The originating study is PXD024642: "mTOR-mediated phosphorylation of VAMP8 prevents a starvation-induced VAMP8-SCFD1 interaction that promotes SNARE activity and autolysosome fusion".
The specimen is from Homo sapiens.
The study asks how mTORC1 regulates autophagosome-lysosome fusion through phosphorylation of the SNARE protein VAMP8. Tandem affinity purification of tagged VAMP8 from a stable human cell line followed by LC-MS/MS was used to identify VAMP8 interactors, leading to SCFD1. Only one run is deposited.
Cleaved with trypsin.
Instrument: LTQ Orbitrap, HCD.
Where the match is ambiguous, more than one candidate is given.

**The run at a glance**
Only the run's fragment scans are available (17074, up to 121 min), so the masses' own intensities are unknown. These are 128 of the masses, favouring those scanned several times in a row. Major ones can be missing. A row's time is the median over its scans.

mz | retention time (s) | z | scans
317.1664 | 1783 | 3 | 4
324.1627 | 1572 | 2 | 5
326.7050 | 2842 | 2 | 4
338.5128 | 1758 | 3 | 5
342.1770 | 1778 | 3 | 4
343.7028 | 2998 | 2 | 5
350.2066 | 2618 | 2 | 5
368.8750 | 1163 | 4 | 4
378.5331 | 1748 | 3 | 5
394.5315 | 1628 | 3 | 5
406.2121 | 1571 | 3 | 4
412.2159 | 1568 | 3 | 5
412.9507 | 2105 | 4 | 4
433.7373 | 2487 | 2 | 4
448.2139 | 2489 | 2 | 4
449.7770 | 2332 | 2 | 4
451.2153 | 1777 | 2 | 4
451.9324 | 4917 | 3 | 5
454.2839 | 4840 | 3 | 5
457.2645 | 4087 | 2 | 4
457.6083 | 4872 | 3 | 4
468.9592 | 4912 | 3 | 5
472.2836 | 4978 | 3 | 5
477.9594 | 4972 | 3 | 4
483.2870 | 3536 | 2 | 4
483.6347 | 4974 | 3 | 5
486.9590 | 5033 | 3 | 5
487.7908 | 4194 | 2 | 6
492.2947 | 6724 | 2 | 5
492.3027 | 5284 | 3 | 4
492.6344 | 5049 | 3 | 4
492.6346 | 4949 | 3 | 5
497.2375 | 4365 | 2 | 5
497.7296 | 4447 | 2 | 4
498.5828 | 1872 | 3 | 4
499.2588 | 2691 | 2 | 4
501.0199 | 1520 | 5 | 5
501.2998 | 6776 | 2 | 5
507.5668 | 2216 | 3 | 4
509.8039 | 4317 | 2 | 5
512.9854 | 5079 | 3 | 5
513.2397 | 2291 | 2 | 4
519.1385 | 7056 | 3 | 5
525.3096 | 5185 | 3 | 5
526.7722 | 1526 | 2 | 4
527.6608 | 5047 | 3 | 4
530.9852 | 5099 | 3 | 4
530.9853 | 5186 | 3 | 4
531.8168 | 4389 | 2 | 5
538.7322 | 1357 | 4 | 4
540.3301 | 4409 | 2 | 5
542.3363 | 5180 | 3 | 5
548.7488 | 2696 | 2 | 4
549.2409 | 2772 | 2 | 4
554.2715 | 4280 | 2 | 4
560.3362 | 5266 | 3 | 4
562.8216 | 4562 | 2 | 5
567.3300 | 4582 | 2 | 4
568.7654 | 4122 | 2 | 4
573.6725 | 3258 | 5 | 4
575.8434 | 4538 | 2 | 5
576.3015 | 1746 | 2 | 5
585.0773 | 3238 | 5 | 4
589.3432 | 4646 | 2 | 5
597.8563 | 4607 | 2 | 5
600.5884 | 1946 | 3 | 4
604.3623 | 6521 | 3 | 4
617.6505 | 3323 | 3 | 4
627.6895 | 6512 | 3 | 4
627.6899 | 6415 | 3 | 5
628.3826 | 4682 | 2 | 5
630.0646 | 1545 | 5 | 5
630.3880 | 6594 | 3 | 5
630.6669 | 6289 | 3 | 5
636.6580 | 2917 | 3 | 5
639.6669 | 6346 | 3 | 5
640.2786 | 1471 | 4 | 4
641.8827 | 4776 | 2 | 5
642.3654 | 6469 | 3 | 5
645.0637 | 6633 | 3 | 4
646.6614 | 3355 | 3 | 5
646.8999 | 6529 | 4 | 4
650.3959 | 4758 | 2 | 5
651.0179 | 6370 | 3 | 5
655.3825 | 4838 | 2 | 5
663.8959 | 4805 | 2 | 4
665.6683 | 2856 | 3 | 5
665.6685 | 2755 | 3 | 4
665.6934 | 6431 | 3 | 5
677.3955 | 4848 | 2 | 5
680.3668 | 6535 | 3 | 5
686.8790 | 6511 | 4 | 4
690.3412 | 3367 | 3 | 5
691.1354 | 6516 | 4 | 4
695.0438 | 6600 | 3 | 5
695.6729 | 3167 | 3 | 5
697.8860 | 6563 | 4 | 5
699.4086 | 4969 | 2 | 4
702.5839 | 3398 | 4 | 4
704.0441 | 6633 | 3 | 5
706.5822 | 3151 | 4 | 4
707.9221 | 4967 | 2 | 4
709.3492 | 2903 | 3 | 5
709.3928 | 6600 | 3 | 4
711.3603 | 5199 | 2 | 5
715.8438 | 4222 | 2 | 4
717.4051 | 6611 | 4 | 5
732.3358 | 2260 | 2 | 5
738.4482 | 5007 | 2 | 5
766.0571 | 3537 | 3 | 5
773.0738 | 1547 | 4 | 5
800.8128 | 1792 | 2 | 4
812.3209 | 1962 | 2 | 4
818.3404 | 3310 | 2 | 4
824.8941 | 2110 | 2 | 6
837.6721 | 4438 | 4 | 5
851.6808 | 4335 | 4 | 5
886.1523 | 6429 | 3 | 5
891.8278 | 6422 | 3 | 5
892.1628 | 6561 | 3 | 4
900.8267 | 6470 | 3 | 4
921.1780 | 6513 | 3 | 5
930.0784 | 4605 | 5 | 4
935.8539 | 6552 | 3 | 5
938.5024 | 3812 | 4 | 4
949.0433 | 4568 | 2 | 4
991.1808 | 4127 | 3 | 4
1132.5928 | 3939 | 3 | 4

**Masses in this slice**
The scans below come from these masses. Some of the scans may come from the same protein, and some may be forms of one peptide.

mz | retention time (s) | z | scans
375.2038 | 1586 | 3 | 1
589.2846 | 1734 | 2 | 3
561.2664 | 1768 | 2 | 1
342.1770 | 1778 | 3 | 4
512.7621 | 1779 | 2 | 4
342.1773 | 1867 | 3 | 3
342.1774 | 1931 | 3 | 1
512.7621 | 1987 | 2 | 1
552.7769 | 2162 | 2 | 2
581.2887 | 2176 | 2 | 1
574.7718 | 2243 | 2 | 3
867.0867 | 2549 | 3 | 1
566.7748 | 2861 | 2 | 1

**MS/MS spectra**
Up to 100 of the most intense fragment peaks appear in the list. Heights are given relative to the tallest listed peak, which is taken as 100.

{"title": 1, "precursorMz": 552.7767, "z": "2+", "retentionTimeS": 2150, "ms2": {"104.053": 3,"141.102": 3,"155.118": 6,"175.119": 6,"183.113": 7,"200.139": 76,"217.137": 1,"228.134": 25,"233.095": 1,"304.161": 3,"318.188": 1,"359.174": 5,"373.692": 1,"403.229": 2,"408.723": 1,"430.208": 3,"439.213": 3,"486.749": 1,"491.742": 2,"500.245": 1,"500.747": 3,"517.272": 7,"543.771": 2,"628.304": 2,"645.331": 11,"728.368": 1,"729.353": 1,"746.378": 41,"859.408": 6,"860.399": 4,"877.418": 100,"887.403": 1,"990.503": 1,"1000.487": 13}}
Ions assigned:
y1 +R: 175.12
y2 +E: 304.16
y3 +V: 403.23
y4 +N: 517.27
y5 +Q: 645.33
y6 +T: 746.38
y6++: 373.69
y7 +M: 877.42
y7++: 439.21
y8 +I: 990.50
b2 +NI: 228.13
b3 +M: 359.17
y4-NH3: 500.25
y5-NH3: 628.30
y6-H2O: 728.37
y6-NH3: 729.35
y7-H2O: 859.41
y7-NH3: 860.40
y7-H2O++: 430.21
y8-H2O++: 486.75
a2: 200.14
p-H2O++: 543.77
MT internal: 233.10
Imm-M: 104.05
Rank 1: NIMTQNVER
Reliability: near certain
Protein: Vesicle-associated membrane protein 8 (VAMP8, Q9BV40)

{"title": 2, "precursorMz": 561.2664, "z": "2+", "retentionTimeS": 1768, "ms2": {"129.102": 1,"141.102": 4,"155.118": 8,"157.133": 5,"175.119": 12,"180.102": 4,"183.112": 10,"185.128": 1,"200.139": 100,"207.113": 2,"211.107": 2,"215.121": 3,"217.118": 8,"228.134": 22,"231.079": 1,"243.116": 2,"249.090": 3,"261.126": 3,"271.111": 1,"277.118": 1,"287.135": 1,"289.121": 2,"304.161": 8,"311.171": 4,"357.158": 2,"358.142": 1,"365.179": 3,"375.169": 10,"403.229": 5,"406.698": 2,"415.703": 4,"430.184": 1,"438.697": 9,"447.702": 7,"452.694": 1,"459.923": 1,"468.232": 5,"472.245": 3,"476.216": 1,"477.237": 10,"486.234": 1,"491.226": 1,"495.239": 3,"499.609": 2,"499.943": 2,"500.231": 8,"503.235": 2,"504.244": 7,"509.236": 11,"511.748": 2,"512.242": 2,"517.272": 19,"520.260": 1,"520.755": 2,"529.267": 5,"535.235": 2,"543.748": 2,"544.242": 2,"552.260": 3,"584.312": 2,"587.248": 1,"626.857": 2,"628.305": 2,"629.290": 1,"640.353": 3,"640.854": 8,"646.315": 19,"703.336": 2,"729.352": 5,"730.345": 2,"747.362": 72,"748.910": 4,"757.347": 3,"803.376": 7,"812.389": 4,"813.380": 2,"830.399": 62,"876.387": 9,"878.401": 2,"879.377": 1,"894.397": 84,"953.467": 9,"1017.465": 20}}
Compared with scan 1, the neutral mass is about 16.98 Da heavier. Shared peaks include scan 1's b2, y1, y2, y3 and y4. Moved by the same mass, divided by the ion's charge: that scan's y7 to 894.40, y7++ to 447.70.
Ions assigned:
y1 +R: 175.12
y2 +E: 304.16
y3 +V: 403.23
y4 +N: 517.27
y5 +Q(deam): 646.32
y6 +T: 747.36
y7 +M(ox): 894.40
y7++: 447.70
y8++ +I: 504.24
b2 +NI: 228.13
b3 +M(ox): 375.17
b4 +T: 476.22
y2-NH3: 287.14
y5-H2O: 628.31
y5-NH3: 629.29
y6-H2O: 729.35
y6-H2O++: 365.18
y7-CH4SO: 830.40
y7-H2O: 876.39
y7-CH4SO++: 415.70
y7-H2O++: 438.70
y8-CH4SO++: 472.25
y8-H2O++: 495.24
b2-NH3: 211.11
b3-CH4SO: 311.17
b3-H2O: 357.16
b3-NH3: 358.14
b5-H2O: 587.25
a2: 200.14
p-CH4SO++: 529.27
p-H2O++: 552.26
M(ox)T-H2O internal: 231.08
M(ox)T internal: 249.09
IM(ox) internal: 261.13
Rank 1: NIM(ox)TQ(deam)NVER
Reliability: near certain
Protein: Vesicle-associated membrane protein 8 (VAMP8, Q9BV40)

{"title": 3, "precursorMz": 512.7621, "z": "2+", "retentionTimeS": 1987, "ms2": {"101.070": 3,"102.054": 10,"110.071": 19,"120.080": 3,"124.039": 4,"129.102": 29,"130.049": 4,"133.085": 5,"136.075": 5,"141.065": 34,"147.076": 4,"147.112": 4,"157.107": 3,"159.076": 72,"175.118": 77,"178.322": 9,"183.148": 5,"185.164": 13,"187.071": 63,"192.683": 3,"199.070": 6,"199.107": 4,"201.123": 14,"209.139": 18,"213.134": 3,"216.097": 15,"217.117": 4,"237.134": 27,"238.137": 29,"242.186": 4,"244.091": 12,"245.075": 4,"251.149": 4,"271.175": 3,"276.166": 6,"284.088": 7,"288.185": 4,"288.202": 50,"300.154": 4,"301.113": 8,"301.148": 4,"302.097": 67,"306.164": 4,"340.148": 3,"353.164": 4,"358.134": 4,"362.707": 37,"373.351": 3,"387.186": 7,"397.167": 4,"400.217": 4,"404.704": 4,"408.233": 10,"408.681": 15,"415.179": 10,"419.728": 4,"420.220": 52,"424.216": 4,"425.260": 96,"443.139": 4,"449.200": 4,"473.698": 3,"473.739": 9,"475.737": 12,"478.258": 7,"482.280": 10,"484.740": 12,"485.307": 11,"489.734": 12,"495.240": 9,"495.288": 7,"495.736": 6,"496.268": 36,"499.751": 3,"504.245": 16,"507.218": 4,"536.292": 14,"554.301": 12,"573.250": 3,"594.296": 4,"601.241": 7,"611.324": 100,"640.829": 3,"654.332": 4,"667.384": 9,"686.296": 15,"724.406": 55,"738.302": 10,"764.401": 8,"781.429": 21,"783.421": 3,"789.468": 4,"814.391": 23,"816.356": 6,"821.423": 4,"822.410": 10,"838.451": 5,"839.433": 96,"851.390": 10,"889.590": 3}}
Ions assigned:
y1 +R: 175.12
y2 +L: 288.20
y3 +H: 425.26
y4 +E(cam): 611.32
y4++: 306.16
y5 +L: 724.41
y5++: 362.71
y6 +N: 838.45
y6++: 419.73
b2 +GE: 187.07
b3 +N: 301.11
y1-H2O: 157.11
y2-NH3: 271.18
y3-NH3: 408.23
y4-NH3: 594.30
y6-NH3: 821.42
y7-NH3++: 475.74
b3-NH3: 284.09
b4-NH3: 397.17
a2: 159.08
p-NH3++: 504.25
EN-CO internal: 216.10
EN internal: 244.09
HL internal: 251.15
LE(cam) internal: 300.15
Imm-E: 102.05
Imm-H: 110.07
Rank 1: GENLE(cam)HLR
Reliability: likely
Protein: Vesicle-associated membrane protein 8 (VAMP8, Q9BV40), if the peptide is right

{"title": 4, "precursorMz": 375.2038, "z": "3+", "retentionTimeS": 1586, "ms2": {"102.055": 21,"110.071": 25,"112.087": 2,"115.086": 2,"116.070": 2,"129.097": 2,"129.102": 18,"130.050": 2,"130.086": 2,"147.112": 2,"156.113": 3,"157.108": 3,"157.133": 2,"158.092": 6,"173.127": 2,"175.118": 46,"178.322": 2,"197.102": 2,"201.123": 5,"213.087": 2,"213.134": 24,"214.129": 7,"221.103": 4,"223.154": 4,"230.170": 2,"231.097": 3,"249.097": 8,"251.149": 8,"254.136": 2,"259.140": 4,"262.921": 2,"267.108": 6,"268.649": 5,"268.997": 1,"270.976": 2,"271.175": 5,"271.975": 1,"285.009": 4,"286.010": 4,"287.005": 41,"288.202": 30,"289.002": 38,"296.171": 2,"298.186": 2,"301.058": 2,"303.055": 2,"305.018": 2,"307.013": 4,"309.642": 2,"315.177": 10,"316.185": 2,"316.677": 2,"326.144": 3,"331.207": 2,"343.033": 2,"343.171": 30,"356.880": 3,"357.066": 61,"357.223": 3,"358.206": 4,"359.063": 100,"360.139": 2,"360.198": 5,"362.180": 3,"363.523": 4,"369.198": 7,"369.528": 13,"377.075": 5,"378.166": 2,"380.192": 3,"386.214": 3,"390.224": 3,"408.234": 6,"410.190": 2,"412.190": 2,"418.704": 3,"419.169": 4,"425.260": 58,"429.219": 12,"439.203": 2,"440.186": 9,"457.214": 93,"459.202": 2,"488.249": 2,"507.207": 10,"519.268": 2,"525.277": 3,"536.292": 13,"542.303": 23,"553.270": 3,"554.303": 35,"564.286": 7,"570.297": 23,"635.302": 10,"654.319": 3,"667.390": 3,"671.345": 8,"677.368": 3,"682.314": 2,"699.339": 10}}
Ions assigned:
y1 +R: 175.12
y2 +L: 288.20
y3 +H: 425.26
y3++: 213.13
y4 +E: 554.30
y5 +L: 667.39
b2 +RG: 214.13
b3 +E: 343.17
b4 +N: 457.21
b5 +L: 570.30
b6 +E: 699.34
b7++ +H: 418.70
y1-H2O: 157.11
y1-NH3: 158.09
y2-NH3: 271.18
y3-NH3: 408.23
y4-H2O: 536.29
y4-H2O++: 268.65
b2-NH3: 197.10
b3-NH3: 326.14
b4-H2O: 439.20
b4-NH3: 440.19
b5-NH3: 553.27
b6-NH3: 682.31
b7-NH3++: 410.19
a3: 315.18
a4: 429.22
a5: 542.30
a6: 671.35
p-H2O+++: 369.20
p-NH3+++: 369.53
HL-CO internal: 223.15
EH-H2O internal: 249.10
HL internal: 251.15
EH internal: 267.11
LEH-H2O internal: 362.18
LEH internal: 380.19
Imm-E: 102.06
Imm-H: 110.07
Imm-R-NH3: 112.09
Rank 1: RGENLEHLR
Reliability: near certain
Protein: Vesicle-associated membrane protein 8 (VAMP8, Q9BV40)

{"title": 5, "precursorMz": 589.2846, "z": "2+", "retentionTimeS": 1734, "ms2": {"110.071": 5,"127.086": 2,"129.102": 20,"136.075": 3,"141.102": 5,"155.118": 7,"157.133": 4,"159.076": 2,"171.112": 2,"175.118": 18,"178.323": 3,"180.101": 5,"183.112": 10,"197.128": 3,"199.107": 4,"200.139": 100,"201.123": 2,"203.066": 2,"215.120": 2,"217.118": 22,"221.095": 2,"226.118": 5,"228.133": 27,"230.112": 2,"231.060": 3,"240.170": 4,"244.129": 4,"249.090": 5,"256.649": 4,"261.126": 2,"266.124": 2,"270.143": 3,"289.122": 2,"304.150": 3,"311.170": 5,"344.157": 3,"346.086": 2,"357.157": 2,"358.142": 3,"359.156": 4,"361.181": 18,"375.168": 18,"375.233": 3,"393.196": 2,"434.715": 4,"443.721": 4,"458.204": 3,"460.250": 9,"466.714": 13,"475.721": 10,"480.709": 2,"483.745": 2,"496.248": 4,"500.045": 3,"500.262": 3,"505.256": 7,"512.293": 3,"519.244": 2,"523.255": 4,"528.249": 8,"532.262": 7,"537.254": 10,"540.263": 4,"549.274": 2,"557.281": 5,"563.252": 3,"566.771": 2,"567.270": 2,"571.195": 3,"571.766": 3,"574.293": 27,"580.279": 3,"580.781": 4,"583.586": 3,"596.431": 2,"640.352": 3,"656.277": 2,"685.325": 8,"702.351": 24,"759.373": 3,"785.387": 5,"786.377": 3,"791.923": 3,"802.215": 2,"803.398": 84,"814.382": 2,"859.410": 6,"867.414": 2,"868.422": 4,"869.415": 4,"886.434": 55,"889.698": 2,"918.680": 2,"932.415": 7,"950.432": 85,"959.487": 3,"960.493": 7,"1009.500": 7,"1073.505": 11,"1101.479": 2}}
Relative to scan 2, this peptide measures about 56.04 Da heavier. Recurring here: that scan's b2, b3 and y1. Moved by the same mass, divided by the ion's charge: that scan's y5 to 702.35, y6 to 803.40, y7 to 950.43, y7++ to 475.72, y8++ to 532.26.
Ions assigned:
y1 +R: 175.12
y2 +E(cam): 361.18
y3 +V: 460.25
y4 +N: 574.29
y5 +Q: 702.35
y6 +T: 803.40
y7 +M(ox): 950.43
y7++: 475.72
y8++ +I: 532.26
b2 +NI: 228.13
b3 +M(ox): 375.17
y2-NH3: 344.16
y5-NH3: 685.33
y6-H2O: 785.39
y6-NH3: 786.38
y6-H2O++: 393.20
y7-CH4SO: 886.43
y7-H2O: 932.42
y7-CH4SO++: 443.72
y7-H2O++: 466.71
y8-CH4SO++: 500.26
y8-H2O++: 523.26
b3-CH4SO: 311.17
b3-H2O: 357.16
b3-NH3: 358.14
b4-H2O: 458.20
a2: 200.14
p-CH4SO++: 557.28
p-H2O++: 580.28
M(ox)T-CO internal: 221.10
TQ internal: 230.11
M(ox)T internal: 249.09
IM(ox) internal: 261.13
p-H2O++ iso1: 580.78
Rank 1: NIM(ox)TQNVE(cam)R
Reliability: very likely
Protein: Vesicle-associated membrane protein 8 (VAMP8, Q9BV40)

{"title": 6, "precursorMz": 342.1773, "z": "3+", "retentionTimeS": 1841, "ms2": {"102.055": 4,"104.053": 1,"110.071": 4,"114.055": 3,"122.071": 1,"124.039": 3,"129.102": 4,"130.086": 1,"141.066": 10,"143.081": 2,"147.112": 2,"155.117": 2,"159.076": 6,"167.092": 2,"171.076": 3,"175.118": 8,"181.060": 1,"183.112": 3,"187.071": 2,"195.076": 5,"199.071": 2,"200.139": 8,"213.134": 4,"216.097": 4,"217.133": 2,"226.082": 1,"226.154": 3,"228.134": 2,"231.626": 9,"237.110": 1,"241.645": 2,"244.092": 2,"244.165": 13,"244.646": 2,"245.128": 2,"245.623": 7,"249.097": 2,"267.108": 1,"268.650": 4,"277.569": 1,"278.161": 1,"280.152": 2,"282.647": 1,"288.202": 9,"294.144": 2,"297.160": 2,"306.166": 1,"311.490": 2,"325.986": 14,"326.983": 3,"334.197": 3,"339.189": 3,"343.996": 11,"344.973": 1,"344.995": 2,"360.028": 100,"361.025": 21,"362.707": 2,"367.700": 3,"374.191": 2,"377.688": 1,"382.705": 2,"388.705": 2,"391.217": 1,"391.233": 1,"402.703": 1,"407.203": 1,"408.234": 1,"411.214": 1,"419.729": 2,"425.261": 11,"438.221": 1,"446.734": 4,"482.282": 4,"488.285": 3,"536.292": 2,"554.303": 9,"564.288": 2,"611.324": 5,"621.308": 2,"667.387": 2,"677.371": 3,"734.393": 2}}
Relative to scan 4, the neutral mass is about 99.08 Da lighter. Recurring here: scan 4's y1, y2, y3, y3++, y4 and y5. Shifted by that mass: that scan's b3 to 244.09 (b2 here).
Ions assigned:
y1 +R: 175.12
y2 +L: 288.20
y3 +H: 425.26
y3++: 213.13
y4 +E: 554.30
y5 +L: 667.39
y5++: 334.20
y6++ +N: 391.22
b2 +GE(cam): 244.09
y3-NH3: 408.23
y4-H2O: 536.29
y4-H2O++: 268.65
y6-NH3++: 382.71
b2-H2O: 226.08
a2: 216.10
Imm-E: 102.06
Imm-H: 110.07
Rank 1: GE(cam)NLEHLR
Reliability: likely
Protein: Vesicle-associated membrane protein 8 (VAMP8, Q9BV40), if the peptide is right

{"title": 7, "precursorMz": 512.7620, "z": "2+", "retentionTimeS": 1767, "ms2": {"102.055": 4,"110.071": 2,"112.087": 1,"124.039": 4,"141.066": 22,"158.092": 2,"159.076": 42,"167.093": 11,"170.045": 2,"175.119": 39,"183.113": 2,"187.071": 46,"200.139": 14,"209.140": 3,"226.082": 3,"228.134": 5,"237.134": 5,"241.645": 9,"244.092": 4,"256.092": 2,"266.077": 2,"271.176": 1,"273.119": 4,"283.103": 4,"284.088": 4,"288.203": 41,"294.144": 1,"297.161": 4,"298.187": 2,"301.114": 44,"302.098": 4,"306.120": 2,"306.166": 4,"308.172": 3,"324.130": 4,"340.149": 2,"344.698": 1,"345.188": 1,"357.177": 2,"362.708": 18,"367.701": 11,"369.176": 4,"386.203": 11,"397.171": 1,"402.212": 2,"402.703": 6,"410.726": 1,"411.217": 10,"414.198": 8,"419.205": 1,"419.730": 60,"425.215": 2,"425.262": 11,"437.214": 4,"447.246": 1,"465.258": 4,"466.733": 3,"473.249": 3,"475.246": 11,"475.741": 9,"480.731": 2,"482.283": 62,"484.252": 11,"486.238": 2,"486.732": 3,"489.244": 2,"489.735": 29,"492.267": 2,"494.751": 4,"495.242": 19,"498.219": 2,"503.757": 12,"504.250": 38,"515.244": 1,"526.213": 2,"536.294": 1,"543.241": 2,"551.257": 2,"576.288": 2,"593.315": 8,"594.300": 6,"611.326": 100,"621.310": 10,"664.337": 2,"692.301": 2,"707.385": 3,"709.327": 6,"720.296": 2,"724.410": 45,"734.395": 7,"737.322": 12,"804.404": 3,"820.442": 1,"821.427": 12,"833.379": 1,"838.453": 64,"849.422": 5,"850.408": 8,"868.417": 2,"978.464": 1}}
Ions assigned:
y1 +R: 175.12
y2 +L: 288.20
y3 +H(cam): 482.28
y4 +E: 611.33
y4++: 306.17
y5 +L: 724.41
y5++: 362.71
y6 +N: 838.45
y6++: 419.73
y7++ +E: 484.25
b2 +GE: 187.07
b3 +N: 301.11
b4 +L: 414.20
b5 +E: 543.24
b6 +H(cam): 737.32
b7 +L: 850.41
y1-NH3: 158.09
y2-NH3: 271.18
y3-NH3: 465.26
y4-H2O: 593.32
y4-NH3: 594.30
y4-H2O++: 297.16
y5-NH3: 707.39
y6-H2O: 820.44
y6-NH3: 821.43
y6-H2O++: 410.73
y6-NH3++: 411.22
y7-H2O++: 475.25
y7-NH3++: 475.74
b3-H2O: 283.10
b3-NH3: 284.09
b4-NH3: 397.17
b5-NH3: 526.21
b6-NH3: 720.30
b7-NH3: 833.38
a2: 159.08
a3: 273.12
a4: 386.20
a5: 515.24
a6: 709.33
p-H2O++: 503.76
p-NH3++: 504.25
NL-CO internal: 200.14
EN-H2O internal: 226.08
NL internal: 228.13
EN internal: 244.09
EH(cam)-H2O internal: 306.12
H(cam)L internal: 308.17
EH(cam) internal: 324.13
ENL internal: 357.18
LEH(cam)-H2O internal: 419.21
LEH(cam) internal: 437.21
NLEH(cam) internal: 551.26
Imm-E: 102.06
Imm-H: 110.07
Imm-R-NH3: 112.09
Rank 1: GENLEH(cam)LR
Reliability: likely
Protein: Vesicle-associated membrane protein 8 (VAMP8, Q9BV40), if the peptide is right

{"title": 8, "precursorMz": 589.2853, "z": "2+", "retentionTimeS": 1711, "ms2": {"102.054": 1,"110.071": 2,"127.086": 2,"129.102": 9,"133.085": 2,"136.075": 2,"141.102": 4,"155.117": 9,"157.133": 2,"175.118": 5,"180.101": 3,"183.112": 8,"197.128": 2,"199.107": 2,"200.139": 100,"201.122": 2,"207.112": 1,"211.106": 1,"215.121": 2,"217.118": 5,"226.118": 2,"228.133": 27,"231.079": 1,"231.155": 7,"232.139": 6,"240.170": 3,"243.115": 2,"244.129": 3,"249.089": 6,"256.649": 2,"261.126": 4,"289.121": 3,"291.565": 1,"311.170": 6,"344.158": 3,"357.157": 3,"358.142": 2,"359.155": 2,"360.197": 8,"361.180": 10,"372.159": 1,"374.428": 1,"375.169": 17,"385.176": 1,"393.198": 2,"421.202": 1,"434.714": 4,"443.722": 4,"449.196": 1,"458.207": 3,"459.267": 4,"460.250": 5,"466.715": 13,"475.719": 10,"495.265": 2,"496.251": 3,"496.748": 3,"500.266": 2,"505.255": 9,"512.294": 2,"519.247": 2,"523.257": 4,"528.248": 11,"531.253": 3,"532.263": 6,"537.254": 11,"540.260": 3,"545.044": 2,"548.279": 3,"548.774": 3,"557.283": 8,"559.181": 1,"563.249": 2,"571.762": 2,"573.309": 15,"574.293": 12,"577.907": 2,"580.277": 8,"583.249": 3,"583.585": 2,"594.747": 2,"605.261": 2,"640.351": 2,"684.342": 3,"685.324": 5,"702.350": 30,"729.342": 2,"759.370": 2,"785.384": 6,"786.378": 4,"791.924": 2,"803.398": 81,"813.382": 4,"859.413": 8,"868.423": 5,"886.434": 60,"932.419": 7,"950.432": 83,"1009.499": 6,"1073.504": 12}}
The same precursor as scan 5 and at about the same time. Recurring here: scan 5's y2, y3, y4, y5, y6, y7, y7++ and y8++.
Ions assigned:
y1 +R: 175.12
y2 +E(cam): 361.18
y3 +V: 460.25
y4 +N: 574.29
y5 +Q: 702.35
y6 +T: 803.40
y7 +M(ox): 950.43
y7++: 475.72
y8++ +I: 532.26
b2 +NI: 228.13
b3 +M(ox): 375.17
y2-NH3: 344.16
y5-H2O: 684.34
y5-NH3: 685.32
y6-H2O: 785.38
y6-NH3: 786.38
y6-H2O++: 393.20
y7-CH4SO: 886.43
y7-H2O: 932.42
y7-CH4SO++: 443.72
y7-H2O++: 466.72
y8-CH4SO++: 500.27
y8-H2O++: 523.26
b2-NH3: 211.11
b3-CH4SO: 311.17
b3-H2O: 357.16
b3-NH3: 358.14
b4-H2O: 458.21
a2: 200.14
p-CH4SO++: 557.28
p-H2O++: 580.28
M(ox)T-H2O internal: 231.08
M(ox)T internal: 249.09
IM(ox) internal: 261.13
Rank 1: NIM(ox)TQNVE(cam)R
Reliability: likely
Protein: Vesicle-associated membrane protein 8 (VAMP8, Q9BV40), if the peptide is right

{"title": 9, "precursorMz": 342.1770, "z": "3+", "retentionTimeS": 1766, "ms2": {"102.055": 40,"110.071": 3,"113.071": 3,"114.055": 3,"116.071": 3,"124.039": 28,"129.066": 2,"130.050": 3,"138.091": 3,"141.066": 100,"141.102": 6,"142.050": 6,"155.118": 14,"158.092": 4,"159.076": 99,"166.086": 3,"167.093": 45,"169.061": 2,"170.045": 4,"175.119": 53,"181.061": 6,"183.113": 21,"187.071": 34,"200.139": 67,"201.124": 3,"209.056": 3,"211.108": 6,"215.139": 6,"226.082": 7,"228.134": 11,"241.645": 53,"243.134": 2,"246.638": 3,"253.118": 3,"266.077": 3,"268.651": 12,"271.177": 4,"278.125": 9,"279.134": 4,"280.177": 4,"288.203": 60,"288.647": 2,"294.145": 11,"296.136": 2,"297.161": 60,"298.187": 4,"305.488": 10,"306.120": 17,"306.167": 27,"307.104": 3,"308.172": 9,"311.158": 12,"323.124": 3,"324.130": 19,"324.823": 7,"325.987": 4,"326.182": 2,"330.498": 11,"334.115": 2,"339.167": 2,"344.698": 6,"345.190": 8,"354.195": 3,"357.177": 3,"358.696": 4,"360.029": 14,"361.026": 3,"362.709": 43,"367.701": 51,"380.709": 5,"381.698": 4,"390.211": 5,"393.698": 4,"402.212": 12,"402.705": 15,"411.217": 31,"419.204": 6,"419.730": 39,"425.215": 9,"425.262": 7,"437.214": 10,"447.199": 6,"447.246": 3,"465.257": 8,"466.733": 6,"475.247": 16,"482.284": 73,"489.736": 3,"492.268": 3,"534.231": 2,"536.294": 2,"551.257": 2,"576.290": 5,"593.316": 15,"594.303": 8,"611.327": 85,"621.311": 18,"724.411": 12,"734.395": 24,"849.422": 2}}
Ions assigned:
y1 +R: 175.12
y2 +L: 288.20
y3 +H(cam): 482.28
y3++: 241.65
y4 +E: 611.33
y4++: 306.17
y5 +L: 724.41
y5++: 362.71
y6++ +N: 419.73
b2 +GE: 187.07
y1-NH3: 158.09
y2-NH3: 271.18
y3-NH3: 465.26
y4-H2O: 593.32
y4-NH3: 594.30
y4-H2O++: 297.16
y5-NH3++: 354.20
y6-NH3++: 411.22
y7-H2O++: 475.25
b2-H2O: 169.06
a2: 159.08
NL-CO internal: 200.14
LE-CO internal: 215.14
NL internal: 228.13
LE internal: 243.13
H(cam)L-CO internal: 280.18
EH(cam)-CO internal: 296.14
EH(cam)-H2O internal: 306.12
H(cam)L internal: 308.17
EH(cam) internal: 324.13
ENL-H2O internal: 339.17
ENL internal: 357.18
LEH(cam)-H2O internal: 419.20
LEH(cam) internal: 437.21
NLEH(cam) internal: 551.26
Imm-E: 102.06
Imm-H: 110.07
Rank 1: GENLEH(cam)LR
Reliability: likely
Protein: Vesicle-associated membrane protein 8 (VAMP8, Q9BV40), if the peptide is right

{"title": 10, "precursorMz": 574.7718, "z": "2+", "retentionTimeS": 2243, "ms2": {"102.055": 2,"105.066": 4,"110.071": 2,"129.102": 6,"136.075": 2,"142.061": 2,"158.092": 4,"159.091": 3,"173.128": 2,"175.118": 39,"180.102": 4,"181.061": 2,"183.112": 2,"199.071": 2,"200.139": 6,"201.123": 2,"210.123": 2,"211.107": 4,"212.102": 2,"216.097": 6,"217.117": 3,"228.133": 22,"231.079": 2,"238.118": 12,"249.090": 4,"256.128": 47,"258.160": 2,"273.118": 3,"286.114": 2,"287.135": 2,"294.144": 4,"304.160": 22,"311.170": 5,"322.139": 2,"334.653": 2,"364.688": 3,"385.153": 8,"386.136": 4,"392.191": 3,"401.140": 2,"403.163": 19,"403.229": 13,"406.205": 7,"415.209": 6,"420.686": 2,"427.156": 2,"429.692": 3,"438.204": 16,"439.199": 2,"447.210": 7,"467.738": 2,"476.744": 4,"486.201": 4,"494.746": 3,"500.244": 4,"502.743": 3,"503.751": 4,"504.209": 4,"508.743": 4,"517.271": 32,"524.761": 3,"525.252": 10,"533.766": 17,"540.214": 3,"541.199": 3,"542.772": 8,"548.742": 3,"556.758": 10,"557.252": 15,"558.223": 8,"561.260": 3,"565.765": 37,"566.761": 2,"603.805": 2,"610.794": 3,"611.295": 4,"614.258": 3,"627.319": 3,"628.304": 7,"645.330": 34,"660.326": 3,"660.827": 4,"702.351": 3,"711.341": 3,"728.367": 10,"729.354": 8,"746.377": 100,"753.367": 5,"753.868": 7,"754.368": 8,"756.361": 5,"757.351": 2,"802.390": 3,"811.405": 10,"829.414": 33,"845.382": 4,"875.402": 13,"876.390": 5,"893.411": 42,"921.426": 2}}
Compared with scan 2, this peptide measures about 27.01 Da heavier. The peaks in common include that scan's y1, y2, y3 and y4.
Ions assigned:
y1 +R: 175.12
y2 +E: 304.16
y3 +V: 403.23
y4 +N: 517.27
y5 +Q: 645.33
y6 +T: 746.38
y7 +M(ox): 893.41
y7++: 447.21
y8++ +I: 503.75
b2 +(fo)-NI: 256.13
b3 +M(ox): 403.16
b4 +T: 504.21
b7 +QNV: 845.38
y1-NH3: 158.09
y2-NH3: 287.14
y4-NH3: 500.24
y5-H2O: 627.32
y5-NH3: 628.30
y6-H2O: 728.37
y6-NH3: 729.35
y6-H2O++: 364.69
y7-CH4SO: 829.41
y7-H2O: 875.40
y7-NH3: 876.39
y7-CH4SO++: 415.21
y7-H2O++: 438.20
y8-H2O++: 494.75
b2-H2O: 238.12
b3-H2O: 385.15
b3-NH3: 386.14
b4-H2O: 486.20
b5-H2O: 614.26
a2: 228.13
p-CH4SO++: 542.77
p-H2O++: 565.77
M(ox)T-H2O internal: 231.08
M(ox)T internal: 249.09
Imm-E: 102.06
Rank 1: (fo)-NIM(ox)TQNVER
Reliability: very likely
Protein: Vesicle-associated membrane protein 8 (VAMP8, Q9BV40)

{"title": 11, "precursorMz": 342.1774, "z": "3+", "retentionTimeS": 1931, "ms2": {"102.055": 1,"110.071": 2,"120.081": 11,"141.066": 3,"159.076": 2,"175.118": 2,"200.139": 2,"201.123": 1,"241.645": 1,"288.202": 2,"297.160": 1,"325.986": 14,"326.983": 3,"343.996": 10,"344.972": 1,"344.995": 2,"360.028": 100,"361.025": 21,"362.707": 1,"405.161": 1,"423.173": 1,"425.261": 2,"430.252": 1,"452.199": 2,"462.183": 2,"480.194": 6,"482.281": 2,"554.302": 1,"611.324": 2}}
Ions assigned:
y1 +R: 175.12
y2 +L: 288.20
y3 +H(cam): 482.28
y3++: 241.65
y4 +E: 611.32
y5++ +L: 362.71
y4-H2O++: 297.16
a2: 159.08
Imm-E: 102.06
Imm-H: 110.07
Rank 1: GENLEH(cam)LR
Reliability: long shot
Protein: Vesicle-associated membrane protein 8 (VAMP8, Q9BV40), if the peptide is right

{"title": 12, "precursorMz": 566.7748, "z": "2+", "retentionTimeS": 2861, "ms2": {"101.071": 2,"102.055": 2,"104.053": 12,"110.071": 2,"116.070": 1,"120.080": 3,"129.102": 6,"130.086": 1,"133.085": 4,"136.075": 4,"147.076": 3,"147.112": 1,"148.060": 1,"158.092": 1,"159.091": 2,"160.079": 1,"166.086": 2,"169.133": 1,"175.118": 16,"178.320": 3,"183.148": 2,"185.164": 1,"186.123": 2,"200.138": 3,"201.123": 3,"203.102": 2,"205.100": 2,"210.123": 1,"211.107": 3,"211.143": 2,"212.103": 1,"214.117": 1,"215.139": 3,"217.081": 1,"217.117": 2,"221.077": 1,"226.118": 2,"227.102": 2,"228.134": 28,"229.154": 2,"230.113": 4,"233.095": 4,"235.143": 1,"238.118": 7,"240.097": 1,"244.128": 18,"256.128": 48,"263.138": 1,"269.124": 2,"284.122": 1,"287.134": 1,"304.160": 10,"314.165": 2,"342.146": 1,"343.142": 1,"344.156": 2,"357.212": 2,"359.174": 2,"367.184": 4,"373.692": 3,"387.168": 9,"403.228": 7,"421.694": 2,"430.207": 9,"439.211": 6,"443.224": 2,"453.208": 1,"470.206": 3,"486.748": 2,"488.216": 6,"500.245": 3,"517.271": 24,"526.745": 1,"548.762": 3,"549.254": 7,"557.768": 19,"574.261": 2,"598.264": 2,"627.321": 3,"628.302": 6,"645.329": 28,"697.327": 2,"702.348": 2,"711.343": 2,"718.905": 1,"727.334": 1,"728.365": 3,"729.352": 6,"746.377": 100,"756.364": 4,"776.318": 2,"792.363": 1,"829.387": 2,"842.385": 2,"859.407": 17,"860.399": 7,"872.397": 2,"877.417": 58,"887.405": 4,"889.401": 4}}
Compared with scan 10, the neutral mass is about 15.99 Da lighter. The peaks in common include that scan's b2, y1, y2, y3, y4, y5 and y6. Shifted by that mass, divided by the ion's charge: that scan's b3 to 387.17, b4 to 488.22, b7 to 829.39, y7 to 877.42, y7++ to 439.21.
Ions assigned:
y1 +R: 175.12
y2 +E: 304.16
y3 +V: 403.23
y4 +N: 517.27
y5 +Q: 645.33
y6 +T: 746.38
y6++: 373.69
y7 +M: 877.42
y7++: 439.21
b2 +(fo)-NI: 256.13
b3 +M: 387.17
b4 +T: 488.22
b7 +QNV: 829.39
y1-NH3: 158.09
y2-NH3: 287.13
y4-NH3: 500.25
y5-H2O: 627.32
y5-NH3: 628.30
y5-H2O++: 314.17
y6-H2O: 728.37
y6-NH3: 729.35
y7-H2O: 859.41
y7-H2O++: 430.21
y8-H2O++: 486.75
b2-H2O: 238.12
b4-H2O: 470.21
b5-H2O: 598.26
a2: 228.13
a3: 359.17
p-H2O++: 557.77
NV-CO internal: 186.12
MT-CO internal: 205.10
TQ-H2O internal: 212.10
NV internal: 214.12
TQ internal: 230.11
MT internal: 233.10
TQN internal: 344.16
TQNV internal: 443.22
Imm-Q: 101.07
Imm-E: 102.06
Imm-M: 104.05
Rank 1: (fo)-NIMTQNVER
Reliability: very likely
Protein: Vesicle-associated membrane protein 8 (VAMP8, Q9BV40)

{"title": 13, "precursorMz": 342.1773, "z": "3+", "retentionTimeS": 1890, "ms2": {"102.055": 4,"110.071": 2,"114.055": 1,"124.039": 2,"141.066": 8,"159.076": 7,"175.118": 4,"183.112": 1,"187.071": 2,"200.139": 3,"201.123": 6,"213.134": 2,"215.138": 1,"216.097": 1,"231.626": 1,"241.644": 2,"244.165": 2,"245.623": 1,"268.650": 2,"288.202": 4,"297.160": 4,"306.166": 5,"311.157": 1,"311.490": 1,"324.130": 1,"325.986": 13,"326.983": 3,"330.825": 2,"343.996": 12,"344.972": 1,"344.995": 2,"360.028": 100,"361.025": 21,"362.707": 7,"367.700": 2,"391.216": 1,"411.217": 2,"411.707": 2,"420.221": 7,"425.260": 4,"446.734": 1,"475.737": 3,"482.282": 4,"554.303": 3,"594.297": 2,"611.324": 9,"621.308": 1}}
Ions assigned:
y1 +R: 175.12
y2 +L: 288.20
y3 +H: 425.26
y3++: 213.13
y4 +E(cam): 611.32
y4++: 306.17
y5++ +L: 362.71
b2 +GE: 187.07
y4-NH3: 594.30
y4-H2O++: 297.16
y6-NH3++: 411.22
y7-NH3++: 475.74
a2: 159.08
Imm-E: 102.06
Imm-H: 110.07
Rank 1: GENLE(cam)HLR
Reliability: toss-up
Lower-ranked matches: GENLEH(cam)LR, long shot
Same sequence; the site is what is uncertain.
Protein: Vesicle-associated membrane protein 8 (VAMP8, Q9BV40), if the peptide is right

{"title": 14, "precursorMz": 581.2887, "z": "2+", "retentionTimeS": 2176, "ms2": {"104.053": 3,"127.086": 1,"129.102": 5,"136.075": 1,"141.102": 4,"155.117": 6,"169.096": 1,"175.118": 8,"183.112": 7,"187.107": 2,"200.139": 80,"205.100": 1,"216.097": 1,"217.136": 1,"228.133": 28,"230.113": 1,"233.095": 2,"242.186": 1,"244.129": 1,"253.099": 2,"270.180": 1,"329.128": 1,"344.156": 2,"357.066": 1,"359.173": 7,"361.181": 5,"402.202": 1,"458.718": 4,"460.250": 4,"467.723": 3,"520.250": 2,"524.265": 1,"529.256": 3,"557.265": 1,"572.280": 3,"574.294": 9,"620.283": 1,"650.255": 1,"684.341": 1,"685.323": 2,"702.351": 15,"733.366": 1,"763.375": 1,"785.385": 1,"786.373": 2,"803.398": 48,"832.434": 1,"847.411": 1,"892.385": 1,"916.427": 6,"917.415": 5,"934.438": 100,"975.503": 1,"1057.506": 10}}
Relative to scan 1, the neutral mass is about 57.02 Da heavier. Recurring here: that scan's b2, b3 and y1. Shifted by that mass: that scan's y2 to 361.18, y3 to 460.25, y4 to 574.29, y5 to 702.35, y6 to 803.40.
Ions assigned:
y1 +R: 175.12
y2 +E(cam): 361.18
y3 +V: 460.25
y4 +N: 574.29
y5 +Q: 702.35
y6 +T: 803.40
y6++: 402.20
y7 +M: 934.44
y7++: 467.72
y8++ +I: 524.27
b2 +NI: 228.13
b3 +M: 359.17
y2-NH3: 344.16
y4-NH3: 557.27
y5-H2O: 684.34
y5-NH3: 685.32
y6-H2O: 785.39
y6-NH3: 786.37
y7-H2O: 916.43
y7-NH3: 917.42
y7-H2O++: 458.72
a2: 200.14
p-H2O++: 572.28
MT-CO internal: 205.10
TQ internal: 230.11
MT internal: 233.10
Imm-M: 104.05
Rank 1: NIMTQNVE(cam)R
Reliability: very likely
Protein: Vesicle-associated membrane protein 8 (VAMP8, Q9BV40)

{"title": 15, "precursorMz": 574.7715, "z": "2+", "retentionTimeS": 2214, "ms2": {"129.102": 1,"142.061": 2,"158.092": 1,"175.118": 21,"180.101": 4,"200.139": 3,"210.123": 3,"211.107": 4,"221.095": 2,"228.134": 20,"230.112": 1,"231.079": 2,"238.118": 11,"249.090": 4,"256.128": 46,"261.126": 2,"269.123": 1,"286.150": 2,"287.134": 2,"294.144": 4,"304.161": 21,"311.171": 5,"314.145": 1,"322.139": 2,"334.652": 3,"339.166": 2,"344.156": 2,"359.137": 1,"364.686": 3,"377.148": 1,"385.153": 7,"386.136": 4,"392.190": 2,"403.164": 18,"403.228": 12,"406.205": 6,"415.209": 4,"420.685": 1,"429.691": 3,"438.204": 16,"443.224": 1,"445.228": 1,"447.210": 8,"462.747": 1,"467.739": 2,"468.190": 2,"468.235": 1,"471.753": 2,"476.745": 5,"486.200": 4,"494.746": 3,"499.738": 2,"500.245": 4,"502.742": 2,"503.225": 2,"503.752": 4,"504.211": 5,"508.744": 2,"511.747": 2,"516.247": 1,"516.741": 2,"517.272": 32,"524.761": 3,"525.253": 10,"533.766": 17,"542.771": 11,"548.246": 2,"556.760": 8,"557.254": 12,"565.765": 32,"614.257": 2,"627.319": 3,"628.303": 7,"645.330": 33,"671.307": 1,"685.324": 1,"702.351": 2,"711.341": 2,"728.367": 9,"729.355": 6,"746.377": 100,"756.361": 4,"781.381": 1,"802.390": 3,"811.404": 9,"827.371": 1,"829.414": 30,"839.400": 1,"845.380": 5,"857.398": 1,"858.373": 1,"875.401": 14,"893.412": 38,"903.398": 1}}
The same precursor as scan 10 and at about the same time. The peaks in common include that scan's y2, y3, y4, y5, y6, y7, y7++ and y8++.
Ions assigned:
y1 +R: 175.12
y2 +E: 304.16
y3 +V: 403.23
y4 +N: 517.27
y5 +Q: 645.33
y6 +T: 746.38
y7 +M(ox): 893.41
y7++: 447.21
y8++ +I: 503.75
b2 +(fo)-NI: 256.13
b3 +M(ox): 403.16
b4 +T: 504.21
b7 +QNV: 845.38
y1-NH3: 158.09
y2-H2O: 286.15
y2-NH3: 287.13
y4-NH3: 500.25
y5-H2O: 627.32
y5-NH3: 628.30
y6-H2O: 728.37
y6-NH3: 729.36
y6-H2O++: 364.69
y7-CH4SO: 829.41
y7-H2O: 875.40
y7-CH4SO++: 415.21
y7-H2O++: 438.20
y8-CH4SO++: 471.75
y8-H2O++: 494.75
b2-H2O: 238.12
b3-CH4SO: 339.17
b3-H2O: 385.15
b3-NH3: 386.14
b4-H2O: 486.20
b5-H2O: 614.26
b7-CH4SO: 781.38
b7-H2O: 827.37
a2: 228.13
p-CH4SO++: 542.77
p-H2O++: 565.77
M(ox)T-CO internal: 221.10
TQ internal: 230.11
M(ox)T-H2O internal: 231.08
M(ox)T internal: 249.09
IM(ox) internal: 261.13
TQN internal: 344.16
M(ox)TQ-H2O internal: 359.14
M(ox)TQ internal: 377.15
TQNV internal: 443.22
Rank 1: (fo)-NIM(ox)TQNVER
Reliability: very likely
Protein: Vesicle-associated membrane protein 8 (VAMP8, Q9BV40)

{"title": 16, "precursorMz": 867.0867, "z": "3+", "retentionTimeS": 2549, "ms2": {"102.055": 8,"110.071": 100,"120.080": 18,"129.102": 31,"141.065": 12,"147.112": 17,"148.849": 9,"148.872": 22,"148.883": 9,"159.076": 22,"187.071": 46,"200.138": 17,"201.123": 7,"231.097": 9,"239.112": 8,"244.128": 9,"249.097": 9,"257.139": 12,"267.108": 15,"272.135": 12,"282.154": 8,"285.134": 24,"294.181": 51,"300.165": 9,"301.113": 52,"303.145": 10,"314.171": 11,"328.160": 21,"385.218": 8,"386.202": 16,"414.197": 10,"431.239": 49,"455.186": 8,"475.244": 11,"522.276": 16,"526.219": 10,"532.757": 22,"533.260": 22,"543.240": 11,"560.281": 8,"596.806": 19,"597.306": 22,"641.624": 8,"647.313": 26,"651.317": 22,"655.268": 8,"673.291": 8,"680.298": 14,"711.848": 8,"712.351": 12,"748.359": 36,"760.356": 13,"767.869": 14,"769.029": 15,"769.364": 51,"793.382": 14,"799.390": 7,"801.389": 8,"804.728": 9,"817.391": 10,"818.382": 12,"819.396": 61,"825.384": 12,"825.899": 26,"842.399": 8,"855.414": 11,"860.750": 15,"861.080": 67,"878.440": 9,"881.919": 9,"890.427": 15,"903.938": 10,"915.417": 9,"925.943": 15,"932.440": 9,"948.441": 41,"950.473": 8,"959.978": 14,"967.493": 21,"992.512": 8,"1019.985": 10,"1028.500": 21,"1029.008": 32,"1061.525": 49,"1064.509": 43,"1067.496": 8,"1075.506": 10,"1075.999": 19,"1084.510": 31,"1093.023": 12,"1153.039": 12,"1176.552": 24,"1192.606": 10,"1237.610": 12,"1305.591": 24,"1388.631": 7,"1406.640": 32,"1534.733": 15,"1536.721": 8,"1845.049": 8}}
Ions assigned:
y1 +K: 147.11
y2 +F: 294.18
y3 +H: 431.24
y4 +E: 560.28
y5 +S: 647.31
y6 +T: 748.36
y7 +A: 819.40
y8 +E: 948.44
y9 +L: 1061.53
y10 +D: 1176.55
y11 +E: 1305.59
y12 +T: 1406.64
y13 +K: 1534.73
y13++: 767.87
y14++ +N(deam): 825.38
y16++ +LR: 959.98
y17++ +H: 1028.50
y18++ +E: 1093.02
y20+++ +NL: 804.73
b2 +GE: 187.07
b3 +N: 301.11
b4 +L: 414.20
b5 +E: 543.24
b6 +H: 680.30
b7 +L: 793.38
b8++ +R: 475.24
b9 +N(deam): 1064.51
b9++: 532.76
b10 +K: 1192.61
b10++: 596.81
b12++ +TE: 711.85
b13++ +D: 769.36
b14++ +L: 825.90
b15++ +E: 890.43
b16++ +A: 925.94
b18++ +TS: 1019.99
b19++ +E: 1084.51
b20++ +H: 1153.04
y1-H2O: 129.10
y7-H2O: 801.39
y12-H2O: 1388.63
b13-H2O++: 760.36
b14-NH3++: 817.39
b15-NH3++: 881.92
b19-H2O++: 1075.51
b19-NH3++: 1076.00
a2: 159.08
a4: 386.20
p-H2O+++: 860.75
p-NH3+++: 861.08
TE internal: 231.10
EH-CO internal: 239.11
N(deam)K internal: 244.13
EH-H2O internal: 249.10
HF-CO internal: 257.14
EH internal: 267.11
RN(deam) internal: 272.14
HF internal: 285.13
LEA internal: 314.17
LRN(deam) internal: 385.22
TSEH internal: 455.19
HLRN(deam) internal: 522.28
Imm-E: 102.06
Imm-H: 110.07
Imm-F: 120.08
b9++ iso1: 533.26
b10++ iso1: 597.31
b12++ iso1: 712.35
y17++ iso1: 1029.01
Rank 1: GENLEHLRN(deam)KTEDLEATSEHFK isolated at M+1
Reliability: very likely
Protein: Vesicle-associated membrane protein 8 (VAMP8, Q9BV40)

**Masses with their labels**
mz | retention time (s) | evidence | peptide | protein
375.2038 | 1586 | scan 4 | RGENLEHLR | VAMP8
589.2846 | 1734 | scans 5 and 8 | NIM(ox)TQNVE(cam)R | VAMP8
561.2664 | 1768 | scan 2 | NIM(ox)TQ(deam)NVER | VAMP8
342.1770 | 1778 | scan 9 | GENLEH(cam)LR (uncertain) | VAMP8, if the peptide is right
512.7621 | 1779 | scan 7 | GENLEH(cam)LR (uncertain) | VAMP8, if the peptide is right
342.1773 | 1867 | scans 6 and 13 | GE(cam)NLEHLR (uncertain) | VAMP8, if the peptide is right
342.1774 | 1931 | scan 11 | GENLEH(cam)LR (only a guess) | VAMP8, if the peptide is right
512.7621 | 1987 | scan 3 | GENLE(cam)HLR (uncertain) | VAMP8, if the peptide is right
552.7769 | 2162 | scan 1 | NIMTQNVER | VAMP8
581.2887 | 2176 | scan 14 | NIMTQNVE(cam)R | VAMP8
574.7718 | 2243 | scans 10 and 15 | (fo)-NIM(ox)TQNVER | VAMP8
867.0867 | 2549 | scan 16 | GENLEHLRN(deam)KTEDLEATSEHFK isolated at M+1 | VAMP8
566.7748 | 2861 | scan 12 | (fo)-NIMTQNVER | VAMP8

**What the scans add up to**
- Scans 1, 2, 4, 5, 10, 12, 14, 15 and 16: 3 peptides of Vesicle-associated membrane protein 8 (VAMP8, Q9BV40). These scans cover residues 25-33 and 37-59 of its 100 residues. Scans 3, 6, 7, 8, 9, 11 and 13 may belong here too.